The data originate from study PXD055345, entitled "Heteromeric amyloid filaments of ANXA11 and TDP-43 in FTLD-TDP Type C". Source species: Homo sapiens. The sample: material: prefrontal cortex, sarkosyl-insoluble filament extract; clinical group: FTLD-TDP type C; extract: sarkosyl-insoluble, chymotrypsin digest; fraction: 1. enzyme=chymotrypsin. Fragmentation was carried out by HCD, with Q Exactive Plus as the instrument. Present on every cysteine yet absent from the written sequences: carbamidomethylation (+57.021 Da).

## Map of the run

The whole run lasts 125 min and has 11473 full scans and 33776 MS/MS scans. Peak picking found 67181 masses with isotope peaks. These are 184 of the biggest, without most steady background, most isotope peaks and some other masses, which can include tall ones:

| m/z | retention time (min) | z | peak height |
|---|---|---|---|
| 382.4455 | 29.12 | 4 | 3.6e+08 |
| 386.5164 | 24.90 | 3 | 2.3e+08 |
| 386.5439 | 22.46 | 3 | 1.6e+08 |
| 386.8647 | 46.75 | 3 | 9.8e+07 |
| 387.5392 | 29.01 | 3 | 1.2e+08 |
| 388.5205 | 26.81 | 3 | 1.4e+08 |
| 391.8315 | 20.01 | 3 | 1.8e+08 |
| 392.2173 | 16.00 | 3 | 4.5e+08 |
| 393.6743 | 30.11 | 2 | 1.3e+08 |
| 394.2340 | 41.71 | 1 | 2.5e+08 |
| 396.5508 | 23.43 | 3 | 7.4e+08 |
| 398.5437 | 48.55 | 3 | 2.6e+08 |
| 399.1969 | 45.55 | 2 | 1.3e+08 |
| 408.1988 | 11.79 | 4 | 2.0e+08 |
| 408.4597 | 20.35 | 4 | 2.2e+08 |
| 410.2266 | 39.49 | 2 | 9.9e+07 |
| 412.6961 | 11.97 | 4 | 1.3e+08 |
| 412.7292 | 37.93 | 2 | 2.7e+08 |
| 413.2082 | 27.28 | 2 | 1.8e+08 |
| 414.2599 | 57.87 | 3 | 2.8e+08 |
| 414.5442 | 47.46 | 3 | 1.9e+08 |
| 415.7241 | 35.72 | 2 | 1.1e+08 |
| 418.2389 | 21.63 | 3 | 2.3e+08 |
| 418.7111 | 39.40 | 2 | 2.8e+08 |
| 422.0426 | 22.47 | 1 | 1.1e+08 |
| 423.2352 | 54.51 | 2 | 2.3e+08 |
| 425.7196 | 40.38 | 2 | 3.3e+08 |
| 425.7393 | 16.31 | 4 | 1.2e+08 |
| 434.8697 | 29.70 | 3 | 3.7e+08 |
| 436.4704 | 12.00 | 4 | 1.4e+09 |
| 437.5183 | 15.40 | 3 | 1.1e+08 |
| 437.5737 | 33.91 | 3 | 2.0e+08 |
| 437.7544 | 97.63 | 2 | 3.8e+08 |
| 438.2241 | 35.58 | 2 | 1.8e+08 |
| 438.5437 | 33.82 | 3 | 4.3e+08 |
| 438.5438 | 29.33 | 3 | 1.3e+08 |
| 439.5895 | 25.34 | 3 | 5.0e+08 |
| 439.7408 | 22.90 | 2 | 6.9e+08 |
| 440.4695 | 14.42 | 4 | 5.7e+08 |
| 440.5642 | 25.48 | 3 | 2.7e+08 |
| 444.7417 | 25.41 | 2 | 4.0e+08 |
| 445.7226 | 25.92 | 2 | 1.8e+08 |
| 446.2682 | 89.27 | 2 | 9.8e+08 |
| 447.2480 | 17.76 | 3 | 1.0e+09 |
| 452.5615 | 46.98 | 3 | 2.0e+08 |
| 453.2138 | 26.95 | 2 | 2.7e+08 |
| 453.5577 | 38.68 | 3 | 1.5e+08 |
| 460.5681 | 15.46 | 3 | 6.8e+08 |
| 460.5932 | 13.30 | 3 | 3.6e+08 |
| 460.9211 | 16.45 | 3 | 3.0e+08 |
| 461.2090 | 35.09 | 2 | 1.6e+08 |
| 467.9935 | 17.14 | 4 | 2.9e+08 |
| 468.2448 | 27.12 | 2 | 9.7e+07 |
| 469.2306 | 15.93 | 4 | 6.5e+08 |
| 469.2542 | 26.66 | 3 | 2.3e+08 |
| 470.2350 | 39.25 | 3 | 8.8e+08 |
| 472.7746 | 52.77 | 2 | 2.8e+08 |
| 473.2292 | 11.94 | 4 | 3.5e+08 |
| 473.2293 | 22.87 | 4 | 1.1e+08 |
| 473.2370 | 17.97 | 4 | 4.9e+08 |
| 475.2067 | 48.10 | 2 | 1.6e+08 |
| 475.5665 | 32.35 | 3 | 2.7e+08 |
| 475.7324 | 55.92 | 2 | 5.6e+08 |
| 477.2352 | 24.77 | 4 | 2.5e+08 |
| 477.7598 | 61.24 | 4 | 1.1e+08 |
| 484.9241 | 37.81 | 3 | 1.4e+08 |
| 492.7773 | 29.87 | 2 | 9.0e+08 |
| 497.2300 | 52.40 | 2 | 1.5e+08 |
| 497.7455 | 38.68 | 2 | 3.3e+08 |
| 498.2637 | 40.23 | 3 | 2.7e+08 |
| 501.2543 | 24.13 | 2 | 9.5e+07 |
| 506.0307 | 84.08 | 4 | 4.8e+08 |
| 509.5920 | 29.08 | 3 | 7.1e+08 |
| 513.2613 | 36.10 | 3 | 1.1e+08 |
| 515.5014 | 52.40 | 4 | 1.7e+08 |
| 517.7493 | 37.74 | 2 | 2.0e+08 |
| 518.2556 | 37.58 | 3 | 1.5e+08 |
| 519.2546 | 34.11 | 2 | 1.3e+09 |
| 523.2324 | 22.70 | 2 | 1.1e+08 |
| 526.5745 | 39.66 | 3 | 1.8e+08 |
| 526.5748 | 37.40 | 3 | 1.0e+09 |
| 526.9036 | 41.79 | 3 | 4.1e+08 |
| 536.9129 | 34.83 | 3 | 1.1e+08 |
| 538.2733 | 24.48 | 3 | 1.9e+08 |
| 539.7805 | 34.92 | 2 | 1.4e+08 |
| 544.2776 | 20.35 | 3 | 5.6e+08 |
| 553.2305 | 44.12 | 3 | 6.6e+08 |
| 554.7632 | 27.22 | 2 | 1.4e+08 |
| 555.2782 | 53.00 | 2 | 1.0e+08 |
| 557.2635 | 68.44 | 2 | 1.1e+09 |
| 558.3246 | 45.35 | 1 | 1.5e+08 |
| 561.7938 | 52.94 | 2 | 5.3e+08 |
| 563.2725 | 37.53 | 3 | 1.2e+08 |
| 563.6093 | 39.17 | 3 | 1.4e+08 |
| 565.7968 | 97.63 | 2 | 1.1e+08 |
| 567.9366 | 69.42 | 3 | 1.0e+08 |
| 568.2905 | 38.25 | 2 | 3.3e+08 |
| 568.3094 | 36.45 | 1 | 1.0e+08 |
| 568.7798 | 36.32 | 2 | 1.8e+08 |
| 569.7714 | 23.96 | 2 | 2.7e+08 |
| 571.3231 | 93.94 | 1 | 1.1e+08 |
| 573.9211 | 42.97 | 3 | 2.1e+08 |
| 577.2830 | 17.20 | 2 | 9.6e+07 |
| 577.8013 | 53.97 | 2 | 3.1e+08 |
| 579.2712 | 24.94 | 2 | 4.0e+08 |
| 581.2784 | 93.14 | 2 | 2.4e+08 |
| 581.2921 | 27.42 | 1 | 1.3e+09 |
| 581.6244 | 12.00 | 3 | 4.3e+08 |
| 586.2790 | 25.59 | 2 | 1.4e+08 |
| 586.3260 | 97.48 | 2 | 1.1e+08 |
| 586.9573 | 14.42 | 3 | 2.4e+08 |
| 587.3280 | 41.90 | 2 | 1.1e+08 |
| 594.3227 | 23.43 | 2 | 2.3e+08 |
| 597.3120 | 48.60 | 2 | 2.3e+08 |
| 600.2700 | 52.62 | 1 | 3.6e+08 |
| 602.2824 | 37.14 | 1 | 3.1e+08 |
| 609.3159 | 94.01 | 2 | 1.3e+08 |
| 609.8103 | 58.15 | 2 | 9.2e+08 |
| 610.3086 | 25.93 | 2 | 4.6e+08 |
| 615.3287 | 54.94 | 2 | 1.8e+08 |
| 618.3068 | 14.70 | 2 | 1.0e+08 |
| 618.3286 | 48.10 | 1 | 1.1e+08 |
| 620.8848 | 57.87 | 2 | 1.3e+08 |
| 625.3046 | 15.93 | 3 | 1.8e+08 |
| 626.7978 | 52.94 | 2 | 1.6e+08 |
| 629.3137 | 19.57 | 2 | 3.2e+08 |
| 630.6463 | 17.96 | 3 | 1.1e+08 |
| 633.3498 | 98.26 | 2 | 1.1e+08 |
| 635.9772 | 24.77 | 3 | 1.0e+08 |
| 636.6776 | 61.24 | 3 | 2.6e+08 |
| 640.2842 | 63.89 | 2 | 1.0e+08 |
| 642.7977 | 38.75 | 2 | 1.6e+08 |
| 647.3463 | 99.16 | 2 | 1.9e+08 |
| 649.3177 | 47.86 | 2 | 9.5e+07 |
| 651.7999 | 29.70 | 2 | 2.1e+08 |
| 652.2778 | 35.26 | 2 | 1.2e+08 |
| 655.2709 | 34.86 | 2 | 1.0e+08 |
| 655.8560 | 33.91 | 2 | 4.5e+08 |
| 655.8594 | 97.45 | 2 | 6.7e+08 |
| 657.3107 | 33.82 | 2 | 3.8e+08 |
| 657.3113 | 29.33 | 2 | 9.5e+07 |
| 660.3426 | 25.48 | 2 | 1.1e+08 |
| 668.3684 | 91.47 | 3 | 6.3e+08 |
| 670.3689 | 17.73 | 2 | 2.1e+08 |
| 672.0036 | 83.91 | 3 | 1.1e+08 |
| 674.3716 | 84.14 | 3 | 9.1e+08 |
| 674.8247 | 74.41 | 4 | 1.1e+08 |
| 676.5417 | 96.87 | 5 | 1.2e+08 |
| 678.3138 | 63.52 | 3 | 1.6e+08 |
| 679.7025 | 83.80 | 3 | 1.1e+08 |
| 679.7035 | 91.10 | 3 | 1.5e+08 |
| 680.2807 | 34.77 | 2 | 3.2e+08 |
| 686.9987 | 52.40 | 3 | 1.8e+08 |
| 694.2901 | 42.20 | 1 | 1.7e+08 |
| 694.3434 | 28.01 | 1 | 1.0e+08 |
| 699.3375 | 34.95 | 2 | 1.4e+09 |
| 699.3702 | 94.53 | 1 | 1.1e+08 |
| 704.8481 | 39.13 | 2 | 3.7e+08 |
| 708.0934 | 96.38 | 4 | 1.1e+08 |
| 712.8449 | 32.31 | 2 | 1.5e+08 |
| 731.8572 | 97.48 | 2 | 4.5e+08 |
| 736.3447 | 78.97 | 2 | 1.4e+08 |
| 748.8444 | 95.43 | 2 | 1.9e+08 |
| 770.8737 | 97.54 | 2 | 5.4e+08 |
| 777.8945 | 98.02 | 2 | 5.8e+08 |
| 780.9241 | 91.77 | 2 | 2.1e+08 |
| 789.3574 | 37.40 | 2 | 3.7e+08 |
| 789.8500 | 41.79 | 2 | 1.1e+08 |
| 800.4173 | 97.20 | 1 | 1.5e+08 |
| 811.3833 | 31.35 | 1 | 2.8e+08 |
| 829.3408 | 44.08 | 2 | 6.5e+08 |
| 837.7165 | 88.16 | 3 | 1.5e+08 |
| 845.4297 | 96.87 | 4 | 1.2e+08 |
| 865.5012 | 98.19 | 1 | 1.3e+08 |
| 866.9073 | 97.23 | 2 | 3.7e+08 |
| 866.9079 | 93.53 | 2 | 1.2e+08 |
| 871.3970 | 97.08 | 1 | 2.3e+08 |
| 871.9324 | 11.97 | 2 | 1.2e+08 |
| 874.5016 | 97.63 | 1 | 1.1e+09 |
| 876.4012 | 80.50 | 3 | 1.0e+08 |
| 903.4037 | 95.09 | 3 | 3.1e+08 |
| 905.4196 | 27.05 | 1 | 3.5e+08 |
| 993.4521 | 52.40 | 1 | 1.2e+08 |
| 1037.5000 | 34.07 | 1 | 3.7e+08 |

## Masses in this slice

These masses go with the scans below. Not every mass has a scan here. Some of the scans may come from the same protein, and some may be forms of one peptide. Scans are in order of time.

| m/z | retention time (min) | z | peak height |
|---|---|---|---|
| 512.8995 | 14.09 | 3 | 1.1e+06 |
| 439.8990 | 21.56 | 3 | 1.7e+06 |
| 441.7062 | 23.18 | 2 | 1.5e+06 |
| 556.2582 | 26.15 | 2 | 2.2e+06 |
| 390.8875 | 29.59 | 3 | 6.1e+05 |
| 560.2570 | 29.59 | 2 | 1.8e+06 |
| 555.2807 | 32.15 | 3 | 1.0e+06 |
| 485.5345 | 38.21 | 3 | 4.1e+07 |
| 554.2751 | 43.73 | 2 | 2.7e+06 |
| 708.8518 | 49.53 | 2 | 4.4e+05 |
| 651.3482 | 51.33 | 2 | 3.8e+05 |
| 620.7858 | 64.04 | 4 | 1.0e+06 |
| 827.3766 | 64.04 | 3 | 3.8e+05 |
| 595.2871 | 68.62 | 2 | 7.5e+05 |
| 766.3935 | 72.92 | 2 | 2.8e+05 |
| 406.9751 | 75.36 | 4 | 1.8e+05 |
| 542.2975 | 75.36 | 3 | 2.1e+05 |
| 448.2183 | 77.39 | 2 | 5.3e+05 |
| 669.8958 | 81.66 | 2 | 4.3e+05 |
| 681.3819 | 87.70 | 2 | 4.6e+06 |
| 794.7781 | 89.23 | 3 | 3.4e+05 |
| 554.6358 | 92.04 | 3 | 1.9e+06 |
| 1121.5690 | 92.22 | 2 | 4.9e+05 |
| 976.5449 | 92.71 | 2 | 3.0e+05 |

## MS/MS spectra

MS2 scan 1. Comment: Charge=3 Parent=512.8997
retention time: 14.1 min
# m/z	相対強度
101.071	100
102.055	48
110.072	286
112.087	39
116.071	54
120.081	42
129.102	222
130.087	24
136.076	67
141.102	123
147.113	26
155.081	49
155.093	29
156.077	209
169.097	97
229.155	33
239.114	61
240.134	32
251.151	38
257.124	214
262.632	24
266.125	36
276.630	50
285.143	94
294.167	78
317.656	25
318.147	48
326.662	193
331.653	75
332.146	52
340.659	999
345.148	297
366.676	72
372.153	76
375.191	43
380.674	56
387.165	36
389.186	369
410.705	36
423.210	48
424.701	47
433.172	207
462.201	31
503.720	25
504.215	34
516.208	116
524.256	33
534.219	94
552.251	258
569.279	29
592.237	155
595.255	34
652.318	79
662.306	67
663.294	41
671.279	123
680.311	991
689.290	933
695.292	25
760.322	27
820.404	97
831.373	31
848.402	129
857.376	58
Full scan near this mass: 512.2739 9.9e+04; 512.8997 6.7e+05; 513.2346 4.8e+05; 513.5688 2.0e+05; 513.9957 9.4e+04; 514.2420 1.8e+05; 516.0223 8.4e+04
What each peak is: 101.071 (imm(Q)), 102.055 (imm(E)), 110.072 (imm(H)), 112.087 (imm(R-NH3)), 136.076 (imm(Y)), 141.102 (int PA-CO), 155.081 (int PG), 156.077 (y_1), 169.097 (int PA), 239.114 (y_2-H2O), 257.124 (y_2), 276.630 (b_4++), 294.167 (b_2), 318.147 (int PGY), 331.653 (b_5-H2O++), 332.146 (b_5-NH3++), 340.659 (b_5++), 345.148 (y_6++), 372.153 (y_3), 389.186 (b_6++), 423.210 (b_3), 424.701 (b_7++), 433.172 (int PGYD), 524.256 (a_4), 534.219 (int PGYDT), 552.251 (b_4), 592.237 (y_5), 652.318 (a_5), 662.306 (b_5-H2O), 671.279 (y_6-H2O), 680.311 (b_5), 689.290 (y_6), 760.322 (y_7), 820.404 (a_7), 831.373 (b_7-NH3), 848.402 (b_7), 857.376 (y_8)
Interpretation: RHEEQPAPGYDTH
Probability: 99%
Alternatives: nothing close
From: Tight junction protein 1 (TJP1, Q07157)

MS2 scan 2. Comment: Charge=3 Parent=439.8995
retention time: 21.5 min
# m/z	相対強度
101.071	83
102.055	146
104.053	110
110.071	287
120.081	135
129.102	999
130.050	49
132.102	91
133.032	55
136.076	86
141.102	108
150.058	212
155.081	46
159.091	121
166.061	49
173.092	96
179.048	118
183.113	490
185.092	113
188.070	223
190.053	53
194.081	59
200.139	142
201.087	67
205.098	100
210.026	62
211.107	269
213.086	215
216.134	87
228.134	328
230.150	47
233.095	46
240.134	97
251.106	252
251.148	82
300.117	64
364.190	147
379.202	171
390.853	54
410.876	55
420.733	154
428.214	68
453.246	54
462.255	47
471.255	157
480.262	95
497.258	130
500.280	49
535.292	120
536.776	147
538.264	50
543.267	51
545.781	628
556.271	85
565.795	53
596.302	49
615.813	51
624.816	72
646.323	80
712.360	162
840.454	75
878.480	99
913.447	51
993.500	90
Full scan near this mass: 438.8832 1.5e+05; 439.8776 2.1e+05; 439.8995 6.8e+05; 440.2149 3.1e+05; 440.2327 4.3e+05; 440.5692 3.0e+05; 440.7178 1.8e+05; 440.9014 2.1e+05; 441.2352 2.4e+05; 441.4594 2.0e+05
What each peak is: 101.071 (imm(Q)), 104.053 (imm(M)), 150.058 (y_1), 200.139 (a_2), 211.107 (b_2-NH3), 228.134 (b_2), 233.095 (y_2-H2O), 251.106 (y_2), 300.117 (int PDS), 364.190 (y_10+++), 379.202 (y_3), 428.214 (int PDSK), 497.258 (y_9++), 535.292 (y_5), 536.776 (y_10-H2O++), 545.781 (y_10++), 556.271 (int PDSKQ), 646.323 (y_6-NH3), 878.480 (y_8), 993.500 (y_9)
Interpretation: LNPDSKQGVKTM
Probability: 99%
Alternatives: nothing close
From: Tight junction protein 1 (TJP1, Q07157)

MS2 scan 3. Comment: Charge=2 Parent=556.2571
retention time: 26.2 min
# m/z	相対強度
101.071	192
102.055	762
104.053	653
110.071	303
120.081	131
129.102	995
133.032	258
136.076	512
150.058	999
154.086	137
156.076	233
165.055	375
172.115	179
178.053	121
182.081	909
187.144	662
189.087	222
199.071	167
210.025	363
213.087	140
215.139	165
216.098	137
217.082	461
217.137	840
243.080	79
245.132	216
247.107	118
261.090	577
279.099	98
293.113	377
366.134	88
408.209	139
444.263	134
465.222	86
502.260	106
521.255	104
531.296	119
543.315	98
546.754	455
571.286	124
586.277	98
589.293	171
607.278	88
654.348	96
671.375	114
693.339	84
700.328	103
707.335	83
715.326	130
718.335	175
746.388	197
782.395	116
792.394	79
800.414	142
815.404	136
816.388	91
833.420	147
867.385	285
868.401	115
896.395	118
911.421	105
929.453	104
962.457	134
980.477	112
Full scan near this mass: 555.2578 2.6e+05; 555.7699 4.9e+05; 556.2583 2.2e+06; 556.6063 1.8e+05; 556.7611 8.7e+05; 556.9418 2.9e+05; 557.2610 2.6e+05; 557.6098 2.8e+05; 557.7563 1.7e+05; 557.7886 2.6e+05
What each peak is: 101.071 (imm(Q)), 102.055 (imm(E)), 104.053 (imm(M)), 150.058 (y_1), 217.137 (a_2), 245.132 (b_2), 261.090 (y_2-H2O), 279.099 (y_2), 366.134 (y_3), 408.209 (b_8-H2O++), 444.263 (b_4), 531.296 (b_5), 746.388 (b_7), 815.404 (b_8-H2O), 816.388 (b_8-NH3), 833.420 (b_8), 867.385 (y_8), 962.457 (b_9), 980.477 (y_9)
Interpretation: MLKASSQSEM
Probability: 99%
Alternatives: nothing close
From: Ephexin-1 (NGEF, Q8N5V2)

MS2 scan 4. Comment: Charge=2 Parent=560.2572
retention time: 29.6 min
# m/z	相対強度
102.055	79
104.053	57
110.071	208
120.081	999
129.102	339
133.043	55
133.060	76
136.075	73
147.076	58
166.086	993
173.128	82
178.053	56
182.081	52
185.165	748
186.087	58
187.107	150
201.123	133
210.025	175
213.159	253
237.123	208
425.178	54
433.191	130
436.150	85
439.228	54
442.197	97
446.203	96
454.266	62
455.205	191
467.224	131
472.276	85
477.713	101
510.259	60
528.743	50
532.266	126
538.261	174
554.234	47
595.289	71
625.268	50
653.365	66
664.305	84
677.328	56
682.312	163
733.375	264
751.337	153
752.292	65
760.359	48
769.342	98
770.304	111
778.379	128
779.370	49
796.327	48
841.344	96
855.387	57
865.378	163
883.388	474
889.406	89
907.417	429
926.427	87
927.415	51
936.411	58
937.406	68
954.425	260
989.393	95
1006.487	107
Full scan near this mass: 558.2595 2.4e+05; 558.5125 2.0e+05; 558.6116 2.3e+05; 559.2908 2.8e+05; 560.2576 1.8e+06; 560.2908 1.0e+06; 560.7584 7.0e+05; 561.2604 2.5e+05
What each peak is: 102.055 (imm(E)), 110.071 (imm(H)), 120.081 (imm(F)), 166.086 (y_1), 173.128 (a_2), 186.087 (int NA), 201.123 (b_2), 237.123 (y_2), 425.178 (int SEHA), 433.191 (b_9-H2O++), 439.228 (a_4), 442.197 (b_9++), 467.224 (b_4), 477.713 (b_10++), 538.261 (b_5), 664.305 (b_7-H2O), 682.312 (b_7), 751.337 (b_8-H2O), 769.342 (b_8), 865.378 (b_9-H2O), 883.388 (b_9), 926.427 (a_10), 936.411 (b_10-H2O), 937.406 (b_10-NH3), 954.425 (b_10), 989.393 (y_10-NH3)
Interpretation: LSEHAGSSNAF
Probability: 99%
Alternatives: nothing close
From: Insulin-degrading enzyme (IDE, P14735)

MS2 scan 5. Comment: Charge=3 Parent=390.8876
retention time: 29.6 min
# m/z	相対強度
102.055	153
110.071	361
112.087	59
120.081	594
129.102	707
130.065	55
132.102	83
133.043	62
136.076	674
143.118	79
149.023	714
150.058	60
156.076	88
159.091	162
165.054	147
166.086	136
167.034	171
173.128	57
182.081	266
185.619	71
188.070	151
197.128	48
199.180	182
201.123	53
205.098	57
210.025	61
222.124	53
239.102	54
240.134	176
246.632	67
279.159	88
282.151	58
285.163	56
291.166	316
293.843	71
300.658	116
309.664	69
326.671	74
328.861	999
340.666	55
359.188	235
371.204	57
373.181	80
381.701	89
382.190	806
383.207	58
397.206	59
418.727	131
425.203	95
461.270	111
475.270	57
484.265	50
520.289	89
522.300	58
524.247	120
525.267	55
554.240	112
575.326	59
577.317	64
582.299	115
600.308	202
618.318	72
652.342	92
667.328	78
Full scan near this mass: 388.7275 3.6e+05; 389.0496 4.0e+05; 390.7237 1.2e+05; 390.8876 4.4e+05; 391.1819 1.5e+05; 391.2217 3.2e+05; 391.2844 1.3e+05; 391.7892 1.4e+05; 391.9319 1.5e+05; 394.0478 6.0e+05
What each peak is: no assignments
Interpretation: not identified

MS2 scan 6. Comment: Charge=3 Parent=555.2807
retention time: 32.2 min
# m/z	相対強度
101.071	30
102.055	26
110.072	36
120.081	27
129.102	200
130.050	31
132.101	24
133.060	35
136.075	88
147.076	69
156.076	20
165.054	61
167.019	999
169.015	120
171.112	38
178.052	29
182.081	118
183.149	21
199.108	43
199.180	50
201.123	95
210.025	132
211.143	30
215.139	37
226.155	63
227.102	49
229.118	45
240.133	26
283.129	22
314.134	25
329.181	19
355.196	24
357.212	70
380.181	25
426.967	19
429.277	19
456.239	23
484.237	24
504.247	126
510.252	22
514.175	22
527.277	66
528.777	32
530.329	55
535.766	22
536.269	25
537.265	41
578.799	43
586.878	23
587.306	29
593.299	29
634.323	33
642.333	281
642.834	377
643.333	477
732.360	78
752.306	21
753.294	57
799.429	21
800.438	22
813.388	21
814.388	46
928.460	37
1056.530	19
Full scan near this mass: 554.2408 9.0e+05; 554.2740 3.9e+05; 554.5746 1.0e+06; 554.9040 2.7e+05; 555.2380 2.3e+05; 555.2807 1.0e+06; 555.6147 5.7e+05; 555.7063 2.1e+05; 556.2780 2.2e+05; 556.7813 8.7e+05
What each peak is: 101.071 (imm(Q)), 102.055 (imm(E)), 136.075 (imm(Y)), 182.081 (y_1), 201.123 (a_2), 229.118 (b_2), 283.129 (y_2), 357.212 (b_3), 380.181 (y_3), 578.799 (b_10++), 634.323 (b_11-NH3++), 642.834 (b_11++), 643.333 (b_6), 732.360 (y_6-H2O), 799.429 (b_7)
Interpretation: VEKQASRDLEQPTY
Probability: 99%
Alternatives: nothing close
From: Tight junction protein 1 (TJP1, Q07157)

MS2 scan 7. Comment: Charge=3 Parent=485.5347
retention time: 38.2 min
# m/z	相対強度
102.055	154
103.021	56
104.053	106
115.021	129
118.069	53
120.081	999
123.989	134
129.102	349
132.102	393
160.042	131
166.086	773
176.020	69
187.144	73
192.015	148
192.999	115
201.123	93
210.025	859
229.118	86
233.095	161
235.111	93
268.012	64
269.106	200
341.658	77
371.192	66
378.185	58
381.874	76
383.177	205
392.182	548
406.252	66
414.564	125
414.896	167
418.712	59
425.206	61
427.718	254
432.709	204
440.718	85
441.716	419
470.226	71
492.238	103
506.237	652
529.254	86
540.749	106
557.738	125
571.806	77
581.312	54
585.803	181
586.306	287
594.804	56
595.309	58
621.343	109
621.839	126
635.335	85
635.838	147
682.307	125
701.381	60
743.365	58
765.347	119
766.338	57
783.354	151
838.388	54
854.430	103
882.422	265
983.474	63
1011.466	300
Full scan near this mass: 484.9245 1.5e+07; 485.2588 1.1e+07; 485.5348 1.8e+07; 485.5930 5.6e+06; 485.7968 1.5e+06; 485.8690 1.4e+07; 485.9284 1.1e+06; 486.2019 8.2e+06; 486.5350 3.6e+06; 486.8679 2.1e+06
What each peak is: no assignments
Interpretation: no confident match

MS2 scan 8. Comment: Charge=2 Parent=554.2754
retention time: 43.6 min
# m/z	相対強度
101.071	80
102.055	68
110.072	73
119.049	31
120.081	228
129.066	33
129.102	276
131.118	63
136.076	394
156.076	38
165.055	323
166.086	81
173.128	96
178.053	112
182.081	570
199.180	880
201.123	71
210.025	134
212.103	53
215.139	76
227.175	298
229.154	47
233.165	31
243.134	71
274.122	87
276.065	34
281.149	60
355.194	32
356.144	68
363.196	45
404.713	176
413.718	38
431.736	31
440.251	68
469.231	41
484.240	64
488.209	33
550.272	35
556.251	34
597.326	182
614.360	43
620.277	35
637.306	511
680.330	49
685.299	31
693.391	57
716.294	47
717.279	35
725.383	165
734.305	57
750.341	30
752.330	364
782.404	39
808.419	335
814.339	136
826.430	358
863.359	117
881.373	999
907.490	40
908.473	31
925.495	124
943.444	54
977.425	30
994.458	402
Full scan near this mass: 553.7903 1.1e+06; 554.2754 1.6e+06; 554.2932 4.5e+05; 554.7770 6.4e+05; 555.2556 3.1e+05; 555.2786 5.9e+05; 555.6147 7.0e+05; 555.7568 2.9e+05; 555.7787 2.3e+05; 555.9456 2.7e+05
What each peak is: 102.055 (imm(E)), 120.081 (imm(F)), 166.086 (y_1), 199.180 (a_2), 215.139 (int LE-CO), 227.175 (b_2), 243.134 (int LE), 488.209 (int EDSR), 550.272 (y_4), 620.277 (y_5-NH3), 637.306 (y_5), 752.330 (y_6), 863.359 (y_7-H2O), 881.373 (y_7), 977.425 (y_8-NH3), 994.458 (y_8)
Interpretation: ILEDSRNNF
Probability: 99%
Alternatives: nothing close
From: Aspartoacylase (ASPA, P45381)

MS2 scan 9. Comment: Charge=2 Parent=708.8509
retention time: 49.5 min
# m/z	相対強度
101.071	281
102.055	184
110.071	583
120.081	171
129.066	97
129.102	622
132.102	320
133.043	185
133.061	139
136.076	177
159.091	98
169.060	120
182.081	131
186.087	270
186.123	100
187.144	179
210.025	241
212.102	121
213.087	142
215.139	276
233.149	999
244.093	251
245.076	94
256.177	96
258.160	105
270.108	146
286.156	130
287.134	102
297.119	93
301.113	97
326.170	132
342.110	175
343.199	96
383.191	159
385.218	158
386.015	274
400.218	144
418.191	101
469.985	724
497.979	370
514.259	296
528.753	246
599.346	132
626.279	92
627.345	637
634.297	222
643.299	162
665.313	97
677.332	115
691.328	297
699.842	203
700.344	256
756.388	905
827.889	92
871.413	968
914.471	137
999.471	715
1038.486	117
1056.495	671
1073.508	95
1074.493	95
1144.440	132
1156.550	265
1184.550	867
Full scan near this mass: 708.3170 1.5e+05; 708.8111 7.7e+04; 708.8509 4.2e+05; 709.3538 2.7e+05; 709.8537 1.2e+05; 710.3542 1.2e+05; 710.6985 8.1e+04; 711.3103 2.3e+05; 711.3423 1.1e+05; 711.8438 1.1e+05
What each peak is: 101.071 (imm(Q)), 102.055 (imm(E)), 132.102 (y_1), 186.087 (int QG), 215.139 (y_2-H2O), 233.149 (y_2), 244.093 (int DQ), 245.076 (int ED), 256.177 (b_2), 287.134 (int GQT), 301.113 (int DQG), 343.199 (y_3-H2O), 385.218 (b_3), 400.218 (y_4-H2O), 514.259 (b_4), 528.753 (b_9++), 599.346 (a_5), 627.345 (b_5), 634.297 (b_11-H2O++), 643.299 (b_11++), 699.842 (parent-H2O++), 700.344 (parent-H2O++ isotope), 756.388 (b_6), 871.413 (b_7), 999.471 (b_8), 1038.486 (b_9-H2O), 1056.495 (b_9), 1156.550 (a_10), 1184.550 (b_10)
Interpretation: RVEELEDQGQTL
Probability: 99%
Alternatives: nothing close
From: Ephexin-1 (NGEF, Q8N5V2)

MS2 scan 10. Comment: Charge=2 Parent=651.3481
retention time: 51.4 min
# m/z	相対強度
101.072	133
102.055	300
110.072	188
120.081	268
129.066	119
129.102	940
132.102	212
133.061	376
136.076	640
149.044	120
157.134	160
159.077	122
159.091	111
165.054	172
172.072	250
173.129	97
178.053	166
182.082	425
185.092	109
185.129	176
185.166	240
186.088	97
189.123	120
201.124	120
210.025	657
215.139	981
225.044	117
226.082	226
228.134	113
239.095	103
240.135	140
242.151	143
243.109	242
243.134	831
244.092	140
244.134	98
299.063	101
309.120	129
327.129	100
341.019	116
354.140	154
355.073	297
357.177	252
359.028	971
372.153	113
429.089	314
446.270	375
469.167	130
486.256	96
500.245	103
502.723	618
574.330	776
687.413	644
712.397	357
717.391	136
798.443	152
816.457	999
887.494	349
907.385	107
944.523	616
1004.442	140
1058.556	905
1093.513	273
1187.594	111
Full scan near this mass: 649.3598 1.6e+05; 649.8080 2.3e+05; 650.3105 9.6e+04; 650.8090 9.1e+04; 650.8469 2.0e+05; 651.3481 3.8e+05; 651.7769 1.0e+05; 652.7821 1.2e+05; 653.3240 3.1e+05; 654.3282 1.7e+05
What each peak is: 101.072 (imm(Q)), 102.055 (imm(E)), 132.102 (y_1), 189.123 (y_2), 215.139 (a_2), 243.109 (int NGA), 243.134 (b_2), 357.177 (b_3), 372.153 (int ENGA), 446.270 (y_4), 574.330 (y_5), 687.413 (y_6), 798.443 (y_7-H2O), 816.457 (y_7), 887.494 (y_8), 944.523 (y_9), 1058.556 (y_10), 1187.594 (y_11)
Interpretation: LENGAEIQRTGL as its M+1 isotope
Probability: 99%
Alternatives: nothing close
From: Aspartoacylase (ASPA, P45381)

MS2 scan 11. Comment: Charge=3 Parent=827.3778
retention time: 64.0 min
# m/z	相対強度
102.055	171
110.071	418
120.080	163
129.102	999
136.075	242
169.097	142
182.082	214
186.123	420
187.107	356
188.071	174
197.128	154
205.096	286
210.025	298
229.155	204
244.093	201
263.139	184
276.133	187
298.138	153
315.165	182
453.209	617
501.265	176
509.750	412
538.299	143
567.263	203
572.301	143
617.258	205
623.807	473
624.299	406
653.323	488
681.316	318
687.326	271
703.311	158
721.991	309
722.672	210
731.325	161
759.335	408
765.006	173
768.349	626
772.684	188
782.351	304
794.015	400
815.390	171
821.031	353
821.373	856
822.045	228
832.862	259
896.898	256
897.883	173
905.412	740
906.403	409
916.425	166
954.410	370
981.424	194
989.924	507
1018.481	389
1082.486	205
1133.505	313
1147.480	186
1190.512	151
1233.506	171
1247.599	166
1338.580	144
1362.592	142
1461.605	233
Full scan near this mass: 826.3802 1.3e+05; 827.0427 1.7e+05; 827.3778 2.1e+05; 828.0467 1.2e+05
What each peak is: 102.055 (imm(E)), 110.071 (imm(H)), 136.075 (imm(Y)), 169.097 (b_2-H2O), 182.082 (y_1), 186.123 (int GK), 187.107 (b_2), 244.093 (int ADG), 298.138 (b_3-H2O), 315.165 (int EGK), 453.209 (y_7++), 501.265 (b_5), 509.750 (y_8++), 538.299 (y_4), 567.263 (y_9++), 572.301 (b_6), 617.258 (b_13++), 623.807 (y_10++), 653.323 (y_5), 681.316 (y_11++), 687.326 (b_7), 721.991 (y_20+++), 731.325 (b_15++), 765.006 (y_21+++), 768.349 (y_6), 782.351 (y_13++), 794.015 (y_22+++), 815.390 (b_9), 821.031 (parent-H2O+++), 821.373 (parent-NH3+++), 832.862 (y_14++), 896.898 (y_16++), 905.412 (y_7), 916.425 (b_10), 954.410 (y_17++), 981.424 (y_18-NH3++), 989.924 (y_18++), 1018.481 (y_8), 1082.486 (y_20++), 1133.505 (y_9), 1190.512 (y_22++), 1233.506 (b_13), 1461.605 (b_15)
Interpretation: VSEGKADGATSDDLDLHDDRLSY as its M+1 isotope
Probability: 99%
Alternatives: nothing close
From: Tight junction protein 1 (TJP1, Q07157)

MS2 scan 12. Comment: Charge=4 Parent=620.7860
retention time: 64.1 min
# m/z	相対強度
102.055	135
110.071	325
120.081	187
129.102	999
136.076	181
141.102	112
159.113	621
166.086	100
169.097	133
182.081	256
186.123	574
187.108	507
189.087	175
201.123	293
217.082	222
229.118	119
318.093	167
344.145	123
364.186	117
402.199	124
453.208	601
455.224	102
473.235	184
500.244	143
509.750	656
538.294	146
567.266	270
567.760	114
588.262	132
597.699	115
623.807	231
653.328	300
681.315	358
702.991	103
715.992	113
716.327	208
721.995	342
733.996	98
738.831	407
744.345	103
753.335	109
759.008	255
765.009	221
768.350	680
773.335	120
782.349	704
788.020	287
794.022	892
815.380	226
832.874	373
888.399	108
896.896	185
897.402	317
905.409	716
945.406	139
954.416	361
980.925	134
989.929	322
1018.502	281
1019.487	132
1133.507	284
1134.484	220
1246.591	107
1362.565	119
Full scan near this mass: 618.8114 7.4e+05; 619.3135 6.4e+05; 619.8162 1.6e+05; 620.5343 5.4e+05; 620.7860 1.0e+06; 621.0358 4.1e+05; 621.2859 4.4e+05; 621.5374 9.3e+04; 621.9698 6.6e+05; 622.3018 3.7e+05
What each peak is: 102.055 (imm(E)), 110.071 (imm(H)), 136.076 (imm(Y)), 159.113 (a_2), 169.097 (b_2-H2O), 182.081 (y_1), 186.123 (int GK), 187.108 (b_2), 189.087 (int TS), 201.123 (int LS), 217.082 (int SE), 229.118 (int DL), 318.093 (int SDD), 344.145 (int DDL), 364.186 (y_3-H2O), 402.199 (int SEGK), 453.208 (y_7++), 500.244 (int DDRL), 509.750 (y_8++), 538.294 (y_4), 567.266 (y_9++), 623.807 (y_10++), 653.328 (y_5), 681.315 (y_11++), 702.991 (y_19+++), 721.995 (y_20+++), 738.831 (y_12++), 744.345 (b_8), 765.009 (y_21+++), 768.350 (y_6), 773.335 (y_13-H2O++), 782.349 (y_13++), 794.022 (y_22+++), 815.380 (b_9), 832.874 (y_14++), 888.399 (y_7-NH3), 896.896 (y_16++), 897.402 (y_16++ isotope), 905.409 (y_7), 945.406 (y_17-H2O++), 954.416 (y_17++), 980.925 (y_18-H2O++), 989.929 (y_18++), 1018.502 (y_8), 1133.507 (y_9), 1246.591 (y_10)
Interpretation: VSEGKADGATSDDLDLHDDRLSY as its M+1 isotope
Probability: 99%
Alternatives: nothing close
From: Tight junction protein 1 (TJP1, Q07157)

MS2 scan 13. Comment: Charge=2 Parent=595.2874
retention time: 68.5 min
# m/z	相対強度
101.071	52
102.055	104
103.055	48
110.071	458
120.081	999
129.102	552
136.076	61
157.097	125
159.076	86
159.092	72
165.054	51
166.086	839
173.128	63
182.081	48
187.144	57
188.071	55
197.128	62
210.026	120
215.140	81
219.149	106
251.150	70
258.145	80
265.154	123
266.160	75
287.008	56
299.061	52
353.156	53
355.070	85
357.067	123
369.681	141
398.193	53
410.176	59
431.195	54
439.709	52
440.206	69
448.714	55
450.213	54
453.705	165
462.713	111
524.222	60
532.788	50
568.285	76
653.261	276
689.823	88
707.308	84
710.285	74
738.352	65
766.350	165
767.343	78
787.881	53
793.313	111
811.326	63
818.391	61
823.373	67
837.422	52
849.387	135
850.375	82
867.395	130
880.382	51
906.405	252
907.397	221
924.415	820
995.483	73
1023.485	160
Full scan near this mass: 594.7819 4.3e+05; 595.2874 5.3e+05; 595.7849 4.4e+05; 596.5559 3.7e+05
What each peak is: 102.055 (imm(E)), 110.071 (imm(H)), 120.081 (imm(F)), 129.102 (int GV-CO), 157.097 (int GV), 159.076 (int GT), 166.086 (y_1), 187.144 (int LT-CO), 197.128 (int LT-H2O), 215.140 (int LT), 258.145 (int TGV), 265.154 (y_2), 353.156 (b_4), 410.176 (b_5), 453.705 (b_10-H2O++), 462.713 (b_10++), 524.222 (b_6), 653.261 (b_7), 738.352 (a_8), 766.350 (b_8), 849.387 (b_9-H2O), 850.375 (b_9-NH3), 867.395 (b_9), 906.405 (b_10-H2O), 907.397 (b_10-NH3), 924.415 (b_10), 1023.485 (b_11)
Interpretation: GGTHGNELTGVF as its M+1 isotope
Probability: 99%
Alternatives: nothing close
From: Aspartoacylase (ASPA, P45381)

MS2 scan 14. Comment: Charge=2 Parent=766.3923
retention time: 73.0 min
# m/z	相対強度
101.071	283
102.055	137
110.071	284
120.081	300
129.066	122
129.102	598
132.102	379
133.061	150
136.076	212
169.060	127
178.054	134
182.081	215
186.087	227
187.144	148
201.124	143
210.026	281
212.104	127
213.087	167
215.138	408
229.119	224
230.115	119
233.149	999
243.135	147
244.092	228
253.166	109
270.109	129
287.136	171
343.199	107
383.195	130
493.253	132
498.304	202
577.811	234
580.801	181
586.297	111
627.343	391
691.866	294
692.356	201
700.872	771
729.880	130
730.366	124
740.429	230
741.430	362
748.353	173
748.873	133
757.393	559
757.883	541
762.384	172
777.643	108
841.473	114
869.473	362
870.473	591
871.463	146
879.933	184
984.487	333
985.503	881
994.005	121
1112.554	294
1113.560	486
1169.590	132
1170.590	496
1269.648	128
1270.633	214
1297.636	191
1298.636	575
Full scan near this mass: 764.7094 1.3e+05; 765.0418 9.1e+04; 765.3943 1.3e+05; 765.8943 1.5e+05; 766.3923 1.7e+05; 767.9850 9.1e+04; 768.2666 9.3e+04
What each peak is: 101.071 (imm(Q)), 102.055 (imm(E)), 132.102 (y_1), 215.138 (y_2-H2O), 233.149 (y_2), 253.166 (b_2-NH3), 287.136 (int GQT), 343.199 (y_3-H2O), 498.304 (b_4), 627.343 (b_5), 740.429 (b_6), 741.430 (b_6 isotope), 841.473 (a_7), 869.473 (b_7), 870.473 (b_7 isotope), 984.487 (b_8), 1112.554 (b_9), 1113.560 (b_9 isotope), 1169.590 (b_10), 1170.590 (b_10 isotope), 1269.648 (a_11), 1297.636 (b_11), 1298.636 (b_11 isotope)
Interpretation: LRVEELEDQGQTL as its M+2 isotope
Probability: 90%
Alternatives: nothing close
From: Ephexin-1 (NGEF, Q8N5V2)

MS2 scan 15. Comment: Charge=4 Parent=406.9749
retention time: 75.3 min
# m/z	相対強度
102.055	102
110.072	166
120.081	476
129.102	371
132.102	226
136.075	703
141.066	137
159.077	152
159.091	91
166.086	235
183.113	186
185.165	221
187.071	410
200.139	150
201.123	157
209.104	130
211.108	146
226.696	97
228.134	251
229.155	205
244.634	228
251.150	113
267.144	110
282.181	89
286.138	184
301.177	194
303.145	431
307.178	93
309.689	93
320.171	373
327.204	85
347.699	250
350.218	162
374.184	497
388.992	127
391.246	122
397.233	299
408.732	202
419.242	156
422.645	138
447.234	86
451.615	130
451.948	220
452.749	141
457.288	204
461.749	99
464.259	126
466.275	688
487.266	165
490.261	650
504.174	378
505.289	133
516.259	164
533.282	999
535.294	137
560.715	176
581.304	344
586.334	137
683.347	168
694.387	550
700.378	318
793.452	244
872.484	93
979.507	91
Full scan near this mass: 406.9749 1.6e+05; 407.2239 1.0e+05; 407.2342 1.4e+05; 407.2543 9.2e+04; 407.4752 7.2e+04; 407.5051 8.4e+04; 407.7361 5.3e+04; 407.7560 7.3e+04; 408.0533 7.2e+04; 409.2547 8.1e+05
What each peak is: 102.055 (imm(E)), 136.075 (imm(Y)), 159.077 (int GE-CO), 187.071 (int GE), 267.144 (b_4++), 286.138 (int GEV), 303.145 (b_2-NH3), 320.171 (b_2), 347.699 (y_5++), 391.246 (a_3), 397.233 (y_6++), 419.242 (b_3), 452.749 (y_7-H2O++), 461.749 (y_7++), 466.275 (y_3), 490.261 (y_8++), 505.289 (a_4), 516.259 (b_4-NH3), 533.282 (b_4), 581.304 (y_4), 694.387 (y_5), 793.452 (y_6), 979.507 (y_8)
Interpretation: YRVNIGEVLDKRY
Probability: 99%
Alternatives: nothing close
From: Serine/threonine-protein kinase PRP4 homolog (PRP4K, Q13523)
Probably mixed in: INVIHAF, 2+, precursor 407.23. Ions: 166.086 (y_1), 228.134 (b_2), 327.204 (b_3), 374.184 (y_3), 487.266 (y_4), 586.334 (y_5), 700.378 (y_6)

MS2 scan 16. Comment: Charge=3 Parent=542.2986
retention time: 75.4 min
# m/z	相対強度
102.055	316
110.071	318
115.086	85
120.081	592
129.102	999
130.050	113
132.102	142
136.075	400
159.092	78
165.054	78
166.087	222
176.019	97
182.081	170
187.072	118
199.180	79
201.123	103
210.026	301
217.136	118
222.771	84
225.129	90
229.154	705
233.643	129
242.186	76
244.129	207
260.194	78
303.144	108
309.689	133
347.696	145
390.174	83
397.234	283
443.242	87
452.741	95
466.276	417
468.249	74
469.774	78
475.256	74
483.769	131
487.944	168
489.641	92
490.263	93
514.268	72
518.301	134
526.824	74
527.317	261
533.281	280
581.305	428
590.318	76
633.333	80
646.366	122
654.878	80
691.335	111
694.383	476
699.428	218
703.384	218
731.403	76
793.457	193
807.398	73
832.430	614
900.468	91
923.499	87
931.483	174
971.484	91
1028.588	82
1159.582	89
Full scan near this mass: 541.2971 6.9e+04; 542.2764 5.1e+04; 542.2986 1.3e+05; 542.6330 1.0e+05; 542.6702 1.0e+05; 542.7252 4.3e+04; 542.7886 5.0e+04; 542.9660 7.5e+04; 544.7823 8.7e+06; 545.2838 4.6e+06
The same neutral mass as scan 15, at another charge and at about the same time. Recurring here: that scan's b_4, y_3, y_4, y_5, y_5++, y_6, y_6++ and y_8++.
What each peak is: 102.055 (imm(E)), 136.075 (imm(Y)), 182.081 (y_1), 225.129 (y_3-NH3++), 233.643 (y_3++), 303.144 (b_2-NH3), 347.696 (y_5++), 397.234 (y_6++), 452.741 (y_7-H2O++), 466.276 (y_3), 487.944 (y_12+++), 490.263 (y_8++), 533.281 (b_4), 581.305 (y_4), 646.366 (b_5), 694.383 (y_5), 703.384 (b_6), 731.403 (y_12++), 793.457 (y_6), 832.430 (b_7), 931.483 (b_8)
Interpretation: YRVNIGEVLDKRY
Probability: 99%
Alternatives: nothing close
From: Serine/threonine-protein kinase PRP4 homolog (PRP4K, Q13523)

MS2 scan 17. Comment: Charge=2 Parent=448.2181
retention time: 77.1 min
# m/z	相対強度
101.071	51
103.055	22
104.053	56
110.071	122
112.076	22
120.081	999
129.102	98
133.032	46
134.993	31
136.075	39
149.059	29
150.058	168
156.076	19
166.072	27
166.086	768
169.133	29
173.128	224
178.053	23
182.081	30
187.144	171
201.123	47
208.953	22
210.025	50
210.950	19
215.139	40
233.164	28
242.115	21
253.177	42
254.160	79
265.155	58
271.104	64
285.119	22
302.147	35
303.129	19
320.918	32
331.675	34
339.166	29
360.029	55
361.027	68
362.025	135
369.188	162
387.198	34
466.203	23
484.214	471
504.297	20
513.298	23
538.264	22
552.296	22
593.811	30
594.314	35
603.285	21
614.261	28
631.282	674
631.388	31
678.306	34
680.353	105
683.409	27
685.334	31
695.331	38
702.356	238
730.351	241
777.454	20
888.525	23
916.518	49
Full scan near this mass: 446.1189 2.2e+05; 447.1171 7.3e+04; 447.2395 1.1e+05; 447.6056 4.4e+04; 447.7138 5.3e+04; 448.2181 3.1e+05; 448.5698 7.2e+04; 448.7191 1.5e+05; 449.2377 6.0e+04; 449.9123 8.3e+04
What each peak is: 120.081 (imm(F)), 166.086 (y_1), 254.160 (b_2), 265.155 (y_2), 369.188 (b_3), 466.203 (b_4-H2O), 484.214 (b_4), 603.285 (a_5), 614.261 (b_5-NH3), 631.282 (b_5), 702.356 (a_6), 730.351 (b_6)
Interpretation: RPDDFVF
Probability: 95%
Alternatives: nothing close
From: Laminin subunit alpha-5 (LAMA5, O15230)

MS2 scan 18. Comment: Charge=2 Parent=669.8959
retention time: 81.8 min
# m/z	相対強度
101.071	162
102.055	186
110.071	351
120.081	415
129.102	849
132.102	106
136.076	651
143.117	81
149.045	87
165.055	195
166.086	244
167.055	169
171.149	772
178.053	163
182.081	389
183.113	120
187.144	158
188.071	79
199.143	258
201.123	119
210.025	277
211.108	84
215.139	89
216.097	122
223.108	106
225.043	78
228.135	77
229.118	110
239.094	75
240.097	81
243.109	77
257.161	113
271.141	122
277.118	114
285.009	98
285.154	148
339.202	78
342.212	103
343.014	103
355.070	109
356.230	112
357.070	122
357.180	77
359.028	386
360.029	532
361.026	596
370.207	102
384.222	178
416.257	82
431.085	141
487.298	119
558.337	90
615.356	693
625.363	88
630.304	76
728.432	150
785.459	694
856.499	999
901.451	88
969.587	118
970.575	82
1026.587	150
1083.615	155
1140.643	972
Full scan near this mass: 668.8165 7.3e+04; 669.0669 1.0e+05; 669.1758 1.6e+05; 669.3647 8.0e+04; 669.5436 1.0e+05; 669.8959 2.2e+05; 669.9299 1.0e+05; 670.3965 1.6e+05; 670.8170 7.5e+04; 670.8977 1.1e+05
What each peak is: 101.071 (imm(Q)), 132.102 (y_1), 171.149 (a_2), 199.143 (b_2), 228.135 (int GGI), 271.141 (int AAQ), 285.154 (int GGGI), 342.212 (a_5), 370.207 (b_5), 416.257 (y_3), 487.298 (y_4), 558.337 (y_5), 615.356 (y_6), 728.432 (y_7), 785.459 (y_8), 856.499 (y_9), 969.587 (y_10), 1026.587 (y_11), 1083.615 (y_12), 1140.643 (y_13)
Interpretation: VVGGGIAGLGAAQRL
Probability: 99%
Alternatives: nothing close
From: Peroxisomal N(1)-acetyl-spermine/spermidine oxidase (PAOX, Q6QHF9)

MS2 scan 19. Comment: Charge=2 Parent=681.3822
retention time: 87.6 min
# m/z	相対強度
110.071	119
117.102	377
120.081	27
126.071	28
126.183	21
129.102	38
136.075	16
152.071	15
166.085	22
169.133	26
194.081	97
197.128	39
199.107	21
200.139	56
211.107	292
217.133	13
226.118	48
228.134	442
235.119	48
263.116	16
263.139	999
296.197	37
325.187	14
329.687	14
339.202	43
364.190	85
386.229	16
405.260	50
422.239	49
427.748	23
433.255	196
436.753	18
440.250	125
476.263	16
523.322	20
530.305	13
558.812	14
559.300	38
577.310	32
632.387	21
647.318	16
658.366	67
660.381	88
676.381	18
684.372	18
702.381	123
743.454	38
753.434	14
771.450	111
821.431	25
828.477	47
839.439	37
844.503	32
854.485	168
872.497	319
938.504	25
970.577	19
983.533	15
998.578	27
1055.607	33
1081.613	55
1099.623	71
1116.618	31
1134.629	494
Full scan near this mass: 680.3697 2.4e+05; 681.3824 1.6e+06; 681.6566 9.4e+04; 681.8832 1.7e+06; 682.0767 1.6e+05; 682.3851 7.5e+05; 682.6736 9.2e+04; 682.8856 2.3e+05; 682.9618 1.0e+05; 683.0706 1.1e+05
What each peak is: 110.071 (imm(H)), 120.081 (imm(F)), 166.085 (y_1), 169.133 (int PV-CO), 197.128 (int PV), 199.107 (int TP), 200.139 (a_2), 211.107 (b_2-NH3), 226.118 (int QP), 228.134 (b_2), 235.119 (int HP), 263.139 (y_2), 296.197 (int PVV), 325.187 (b_3), 339.202 (int PQL), 364.190 (y_3), 433.255 (int PVVH), 440.250 (int PQLT), 476.263 (int HPQL), 523.322 (b_5), 530.305 (int PVVHP), 558.812 (y_10-H2O++), 559.300 (y_10-NH3++), 632.387 (a_6), 658.366 (int PVVHPQ), 660.381 (b_6), 684.372 (y_6-H2O), 702.381 (y_6), 821.431 (y_7-H2O), 839.439 (y_7), 938.504 (y_8), 970.577 (a_9), 998.578 (b_9), 1081.613 (b_10-H2O), 1099.623 (b_10), 1116.618 (y_10-H2O), 1134.629 (y_10)
Interpretation: VQPVVHPQLTPF
Probability: 99%
Alternatives: nothing close
From: ERI1 exoribonuclease 3 (ERI3, O43414)

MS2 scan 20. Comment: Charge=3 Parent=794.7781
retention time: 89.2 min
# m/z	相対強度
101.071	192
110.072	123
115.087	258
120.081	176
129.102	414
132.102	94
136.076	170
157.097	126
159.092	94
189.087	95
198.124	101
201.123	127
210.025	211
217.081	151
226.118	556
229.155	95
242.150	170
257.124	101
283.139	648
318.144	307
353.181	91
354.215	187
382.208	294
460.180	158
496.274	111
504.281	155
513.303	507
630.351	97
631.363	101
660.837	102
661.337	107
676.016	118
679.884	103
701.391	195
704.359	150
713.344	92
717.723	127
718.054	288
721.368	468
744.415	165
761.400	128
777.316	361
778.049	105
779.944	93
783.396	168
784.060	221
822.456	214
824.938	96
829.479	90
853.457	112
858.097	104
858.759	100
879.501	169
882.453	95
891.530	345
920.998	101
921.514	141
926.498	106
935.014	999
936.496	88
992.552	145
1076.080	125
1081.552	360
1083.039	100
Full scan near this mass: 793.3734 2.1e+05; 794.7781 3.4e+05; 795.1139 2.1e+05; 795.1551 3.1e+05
What each peak is: 101.071 (imm(Q)), 132.102 (y_1), 136.076 (imm(Y)), 283.139 (int GPQ), 382.208 (int VGPQ), 496.274 (y_5-NH3), 513.303 (y_5), 630.351 (b_6), 679.884 (b_13++), 701.391 (b_7), 744.415 (b_14++), 822.456 (b_16++), 829.479 (b_8), 926.498 (b_18-NH3++), 935.014 (b_18++), 992.552 (b_9), 1076.080 (b_21++)
Interpretation: ATTRSIAKYPVGIEVGPQPQGVL as its M+1 isotope
Probability: 90%
Alternatives: nothing close
From: Aspartoacylase (ASPA, P45381)

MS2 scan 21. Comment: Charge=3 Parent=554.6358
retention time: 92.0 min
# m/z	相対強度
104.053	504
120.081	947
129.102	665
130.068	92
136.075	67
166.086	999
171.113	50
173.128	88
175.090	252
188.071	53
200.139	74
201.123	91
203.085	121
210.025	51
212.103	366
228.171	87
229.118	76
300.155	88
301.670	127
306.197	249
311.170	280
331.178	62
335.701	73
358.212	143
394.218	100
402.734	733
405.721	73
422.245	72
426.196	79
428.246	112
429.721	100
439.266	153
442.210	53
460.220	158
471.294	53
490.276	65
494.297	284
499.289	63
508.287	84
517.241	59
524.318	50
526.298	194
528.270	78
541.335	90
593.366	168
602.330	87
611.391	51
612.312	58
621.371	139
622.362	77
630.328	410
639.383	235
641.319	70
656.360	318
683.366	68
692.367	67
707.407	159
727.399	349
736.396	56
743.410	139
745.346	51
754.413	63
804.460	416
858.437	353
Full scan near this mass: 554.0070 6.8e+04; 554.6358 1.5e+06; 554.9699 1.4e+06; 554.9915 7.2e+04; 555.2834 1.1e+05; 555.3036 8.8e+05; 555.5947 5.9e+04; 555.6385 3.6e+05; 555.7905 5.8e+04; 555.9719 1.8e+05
What each peak is: 104.053 (imm(M)), 120.081 (imm(F)), 166.086 (y_1), 171.113 (int GL), 173.128 (int SI-CO), 175.090 (a_2), 200.139 (int AK), 201.123 (int SI), 203.085 (b_2), 212.103 (int PN), 228.171 (int VK), 229.118 (int LD), 300.155 (int EGL), 311.170 (int PNV), 331.178 (b_3), 394.218 (y_7-NH3++), 402.734 (y_7++), 426.196 (int DPNV), 429.721 (b_8++), 439.266 (int PNVK), 442.210 (b_4-H2O), 460.220 (b_4), 494.297 (y_4), 517.241 (b_5), 526.298 (int PNVKS), 593.366 (y_5), 602.330 (a_6), 612.312 (b_6-H2O), 630.328 (b_6), 639.383 (int PNVKSI), 683.366 (b_13-H2O++), 692.367 (b_13++), 707.407 (y_6), 743.410 (b_7), 804.460 (y_7), 858.437 (b_8)
Interpretation: MAKEGLLDPNVKSIF
Probability: 99%
Alternatives: nothing close
From: ERI1 exoribonuclease 3 (ERI3, O43414)

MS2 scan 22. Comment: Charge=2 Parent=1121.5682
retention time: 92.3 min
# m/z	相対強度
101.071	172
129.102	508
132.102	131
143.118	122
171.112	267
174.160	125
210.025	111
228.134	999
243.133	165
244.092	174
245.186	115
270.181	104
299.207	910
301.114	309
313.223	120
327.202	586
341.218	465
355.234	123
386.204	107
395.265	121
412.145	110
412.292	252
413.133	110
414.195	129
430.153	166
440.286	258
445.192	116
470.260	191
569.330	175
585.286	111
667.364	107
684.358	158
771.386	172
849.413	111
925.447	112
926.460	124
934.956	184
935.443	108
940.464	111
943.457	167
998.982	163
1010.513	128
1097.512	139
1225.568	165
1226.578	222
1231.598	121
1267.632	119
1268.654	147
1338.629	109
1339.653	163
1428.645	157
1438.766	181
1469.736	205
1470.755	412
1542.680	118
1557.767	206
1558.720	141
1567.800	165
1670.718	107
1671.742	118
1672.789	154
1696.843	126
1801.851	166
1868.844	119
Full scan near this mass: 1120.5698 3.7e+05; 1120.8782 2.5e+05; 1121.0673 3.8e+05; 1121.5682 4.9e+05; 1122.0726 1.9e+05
What each peak is: 101.071 (imm(Q)), 132.102 (y_1), 143.118 (a_2), 171.112 (b_2), 228.134 (b_3), 245.186 (y_2), 270.181 (int GVL), 299.207 (a_4), 301.114 (int GDQ), 327.202 (b_4), 341.218 (int AGVL), 355.234 (y_3-H2O), 386.204 (int AKEG), 412.292 (a_5), 414.195 (int GDQI), 430.153 (int EGDQ), 440.286 (b_5), 445.192 (int LEDS), 470.260 (y_4-H2O), 569.330 (b_6), 684.358 (b_7), 771.386 (b_8), 925.447 (b_19-H2O++), 1010.513 (b_11), 1469.736 (y_14)
Interpretation: VAGVLEDSPAAKEGLEEGDQIL as its M+2 isotope
Probability: 60%
Alternatives: VAGVLEDSPAAKEGLEEGDQ[Deamidated]IL as its M+1 isotope, probability 40%
From: Tight junction protein 1 (TJP1, Q07157)

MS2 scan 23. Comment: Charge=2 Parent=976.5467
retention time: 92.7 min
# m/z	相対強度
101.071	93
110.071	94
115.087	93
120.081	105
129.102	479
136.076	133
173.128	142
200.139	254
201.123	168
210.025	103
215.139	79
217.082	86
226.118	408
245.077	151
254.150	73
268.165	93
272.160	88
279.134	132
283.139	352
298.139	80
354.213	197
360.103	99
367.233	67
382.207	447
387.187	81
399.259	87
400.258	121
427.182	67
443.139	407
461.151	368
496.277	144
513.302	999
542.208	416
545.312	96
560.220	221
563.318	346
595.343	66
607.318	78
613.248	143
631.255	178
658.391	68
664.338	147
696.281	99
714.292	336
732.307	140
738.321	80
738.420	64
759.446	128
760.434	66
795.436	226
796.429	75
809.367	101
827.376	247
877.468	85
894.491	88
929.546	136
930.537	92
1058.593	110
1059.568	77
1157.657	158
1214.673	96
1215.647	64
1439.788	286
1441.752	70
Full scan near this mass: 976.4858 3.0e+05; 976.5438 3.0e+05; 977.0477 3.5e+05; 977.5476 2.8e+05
What each peak is: 101.071 (imm(Q)), 136.076 (imm(Y)), 173.128 (a_2), 201.123 (b_2), 254.150 (b_3-H2O), 272.160 (b_3), 283.139 (int GPQ), 367.233 (int PVGI), 382.207 (int VGPQ), 400.258 (b_4), 496.277 (y_5-NH3), 513.302 (y_5), 545.312 (b_5-H2O), 563.318 (b_5), 595.343 (int PVGIEV), 607.318 (int PQPQGV), 738.420 (y_7), 759.446 (b_7), 795.436 (y_8), 877.468 (y_9-NH3), 929.546 (b_9), 1058.593 (b_10), 1157.657 (b_11), 1214.673 (b_12), 1439.788 (b_14)
Interpretation: SIAKYPVGIEVGPQPQGVL
Probability: 99%
Alternatives: nothing close
From: Aspartoacylase (ASPA, P45381)

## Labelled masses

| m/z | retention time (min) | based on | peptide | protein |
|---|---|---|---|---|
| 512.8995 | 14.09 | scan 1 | RHEEQPAPGYDTH | TJP1 |
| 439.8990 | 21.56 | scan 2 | LNPDSKQGVKTM | TJP1 |
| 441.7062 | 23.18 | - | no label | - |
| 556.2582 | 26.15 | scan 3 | MLKASSQSEM | NGEF |
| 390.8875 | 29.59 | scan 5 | no label | - |
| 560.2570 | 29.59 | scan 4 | LSEHAGSSNAF | IDE |
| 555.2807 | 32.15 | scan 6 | VEKQASRDLEQPTY | TJP1 |
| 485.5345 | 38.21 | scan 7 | no label | - |
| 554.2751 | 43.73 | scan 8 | ILEDSRNNF | ASPA |
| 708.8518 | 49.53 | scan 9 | RVEELEDQGQTL | NGEF |
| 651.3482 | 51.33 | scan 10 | LENGAEIQRTGL as its M+1 isotope | ASPA |
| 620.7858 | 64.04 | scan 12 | VSEGKADGATSDDLDLHDDRLSY as its M+1 isotope | TJP1 |
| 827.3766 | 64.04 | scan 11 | VSEGKADGATSDDLDLHDDRLSY as its M+1 isotope | TJP1 |
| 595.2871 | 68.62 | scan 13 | GGTHGNELTGVF as its M+1 isotope | ASPA |
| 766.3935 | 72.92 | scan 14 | LRVEELEDQGQTL as its M+2 isotope | NGEF |
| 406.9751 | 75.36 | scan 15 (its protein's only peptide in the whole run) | YRVNIGEVLDKRY | PRP4K (rests on one peptide) |
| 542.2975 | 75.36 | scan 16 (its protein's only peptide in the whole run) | YRVNIGEVLDKRY | PRP4K (rests on one peptide) |
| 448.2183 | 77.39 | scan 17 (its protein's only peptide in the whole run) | RPDDFVF | LAMA5 (rests on one peptide) |
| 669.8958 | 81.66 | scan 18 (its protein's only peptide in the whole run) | VVGGGIAGLGAAQRL | PAOX (rests on one peptide) |
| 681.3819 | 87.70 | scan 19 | VQPVVHPQLTPF | ERI3 |
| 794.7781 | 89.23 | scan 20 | ATTRSIAKYPVGIEVGPQPQGVL as its M+1 isotope | ASPA |
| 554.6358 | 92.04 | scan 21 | MAKEGLLDPNVKSIF | ERI3 |
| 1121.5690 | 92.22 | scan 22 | VAGVLEDSPAAKEGLEEGDQIL as its M+2 isotope (uncertain) | TJP1 |
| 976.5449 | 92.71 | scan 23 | SIAKYPVGIEVGPQPQGVL | ASPA |

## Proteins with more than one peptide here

- Scans 1, 2, 6, 11, 12 and 22: 5 peptides of Tight junction protein 1 (TJP1, Q07157). These scans cover residues 447-468, 728-739, 800-822, 1046-1059 and 1156-1168 of its 1748 residues.
- Scans 3, 9 and 14: 3 peptides of Ephexin-1 (NGEF, Q8N5V2). These scans cover residues 548-560 and 580-589 of its 710 residues.
- Scans 8, 10, 13, 20 and 23: 5 peptides of Aspartoacylase (ASPA, P45381). These scans cover residues 18-29, 35-46, 127-135 and 165-187 of its 313 residues.
- Scans 19 and 21: 2 peptides of ERI1 exoribonuclease 3 (ERI3, O43414). These scans cover residues 188-199 and 228-242 of its 337 residues.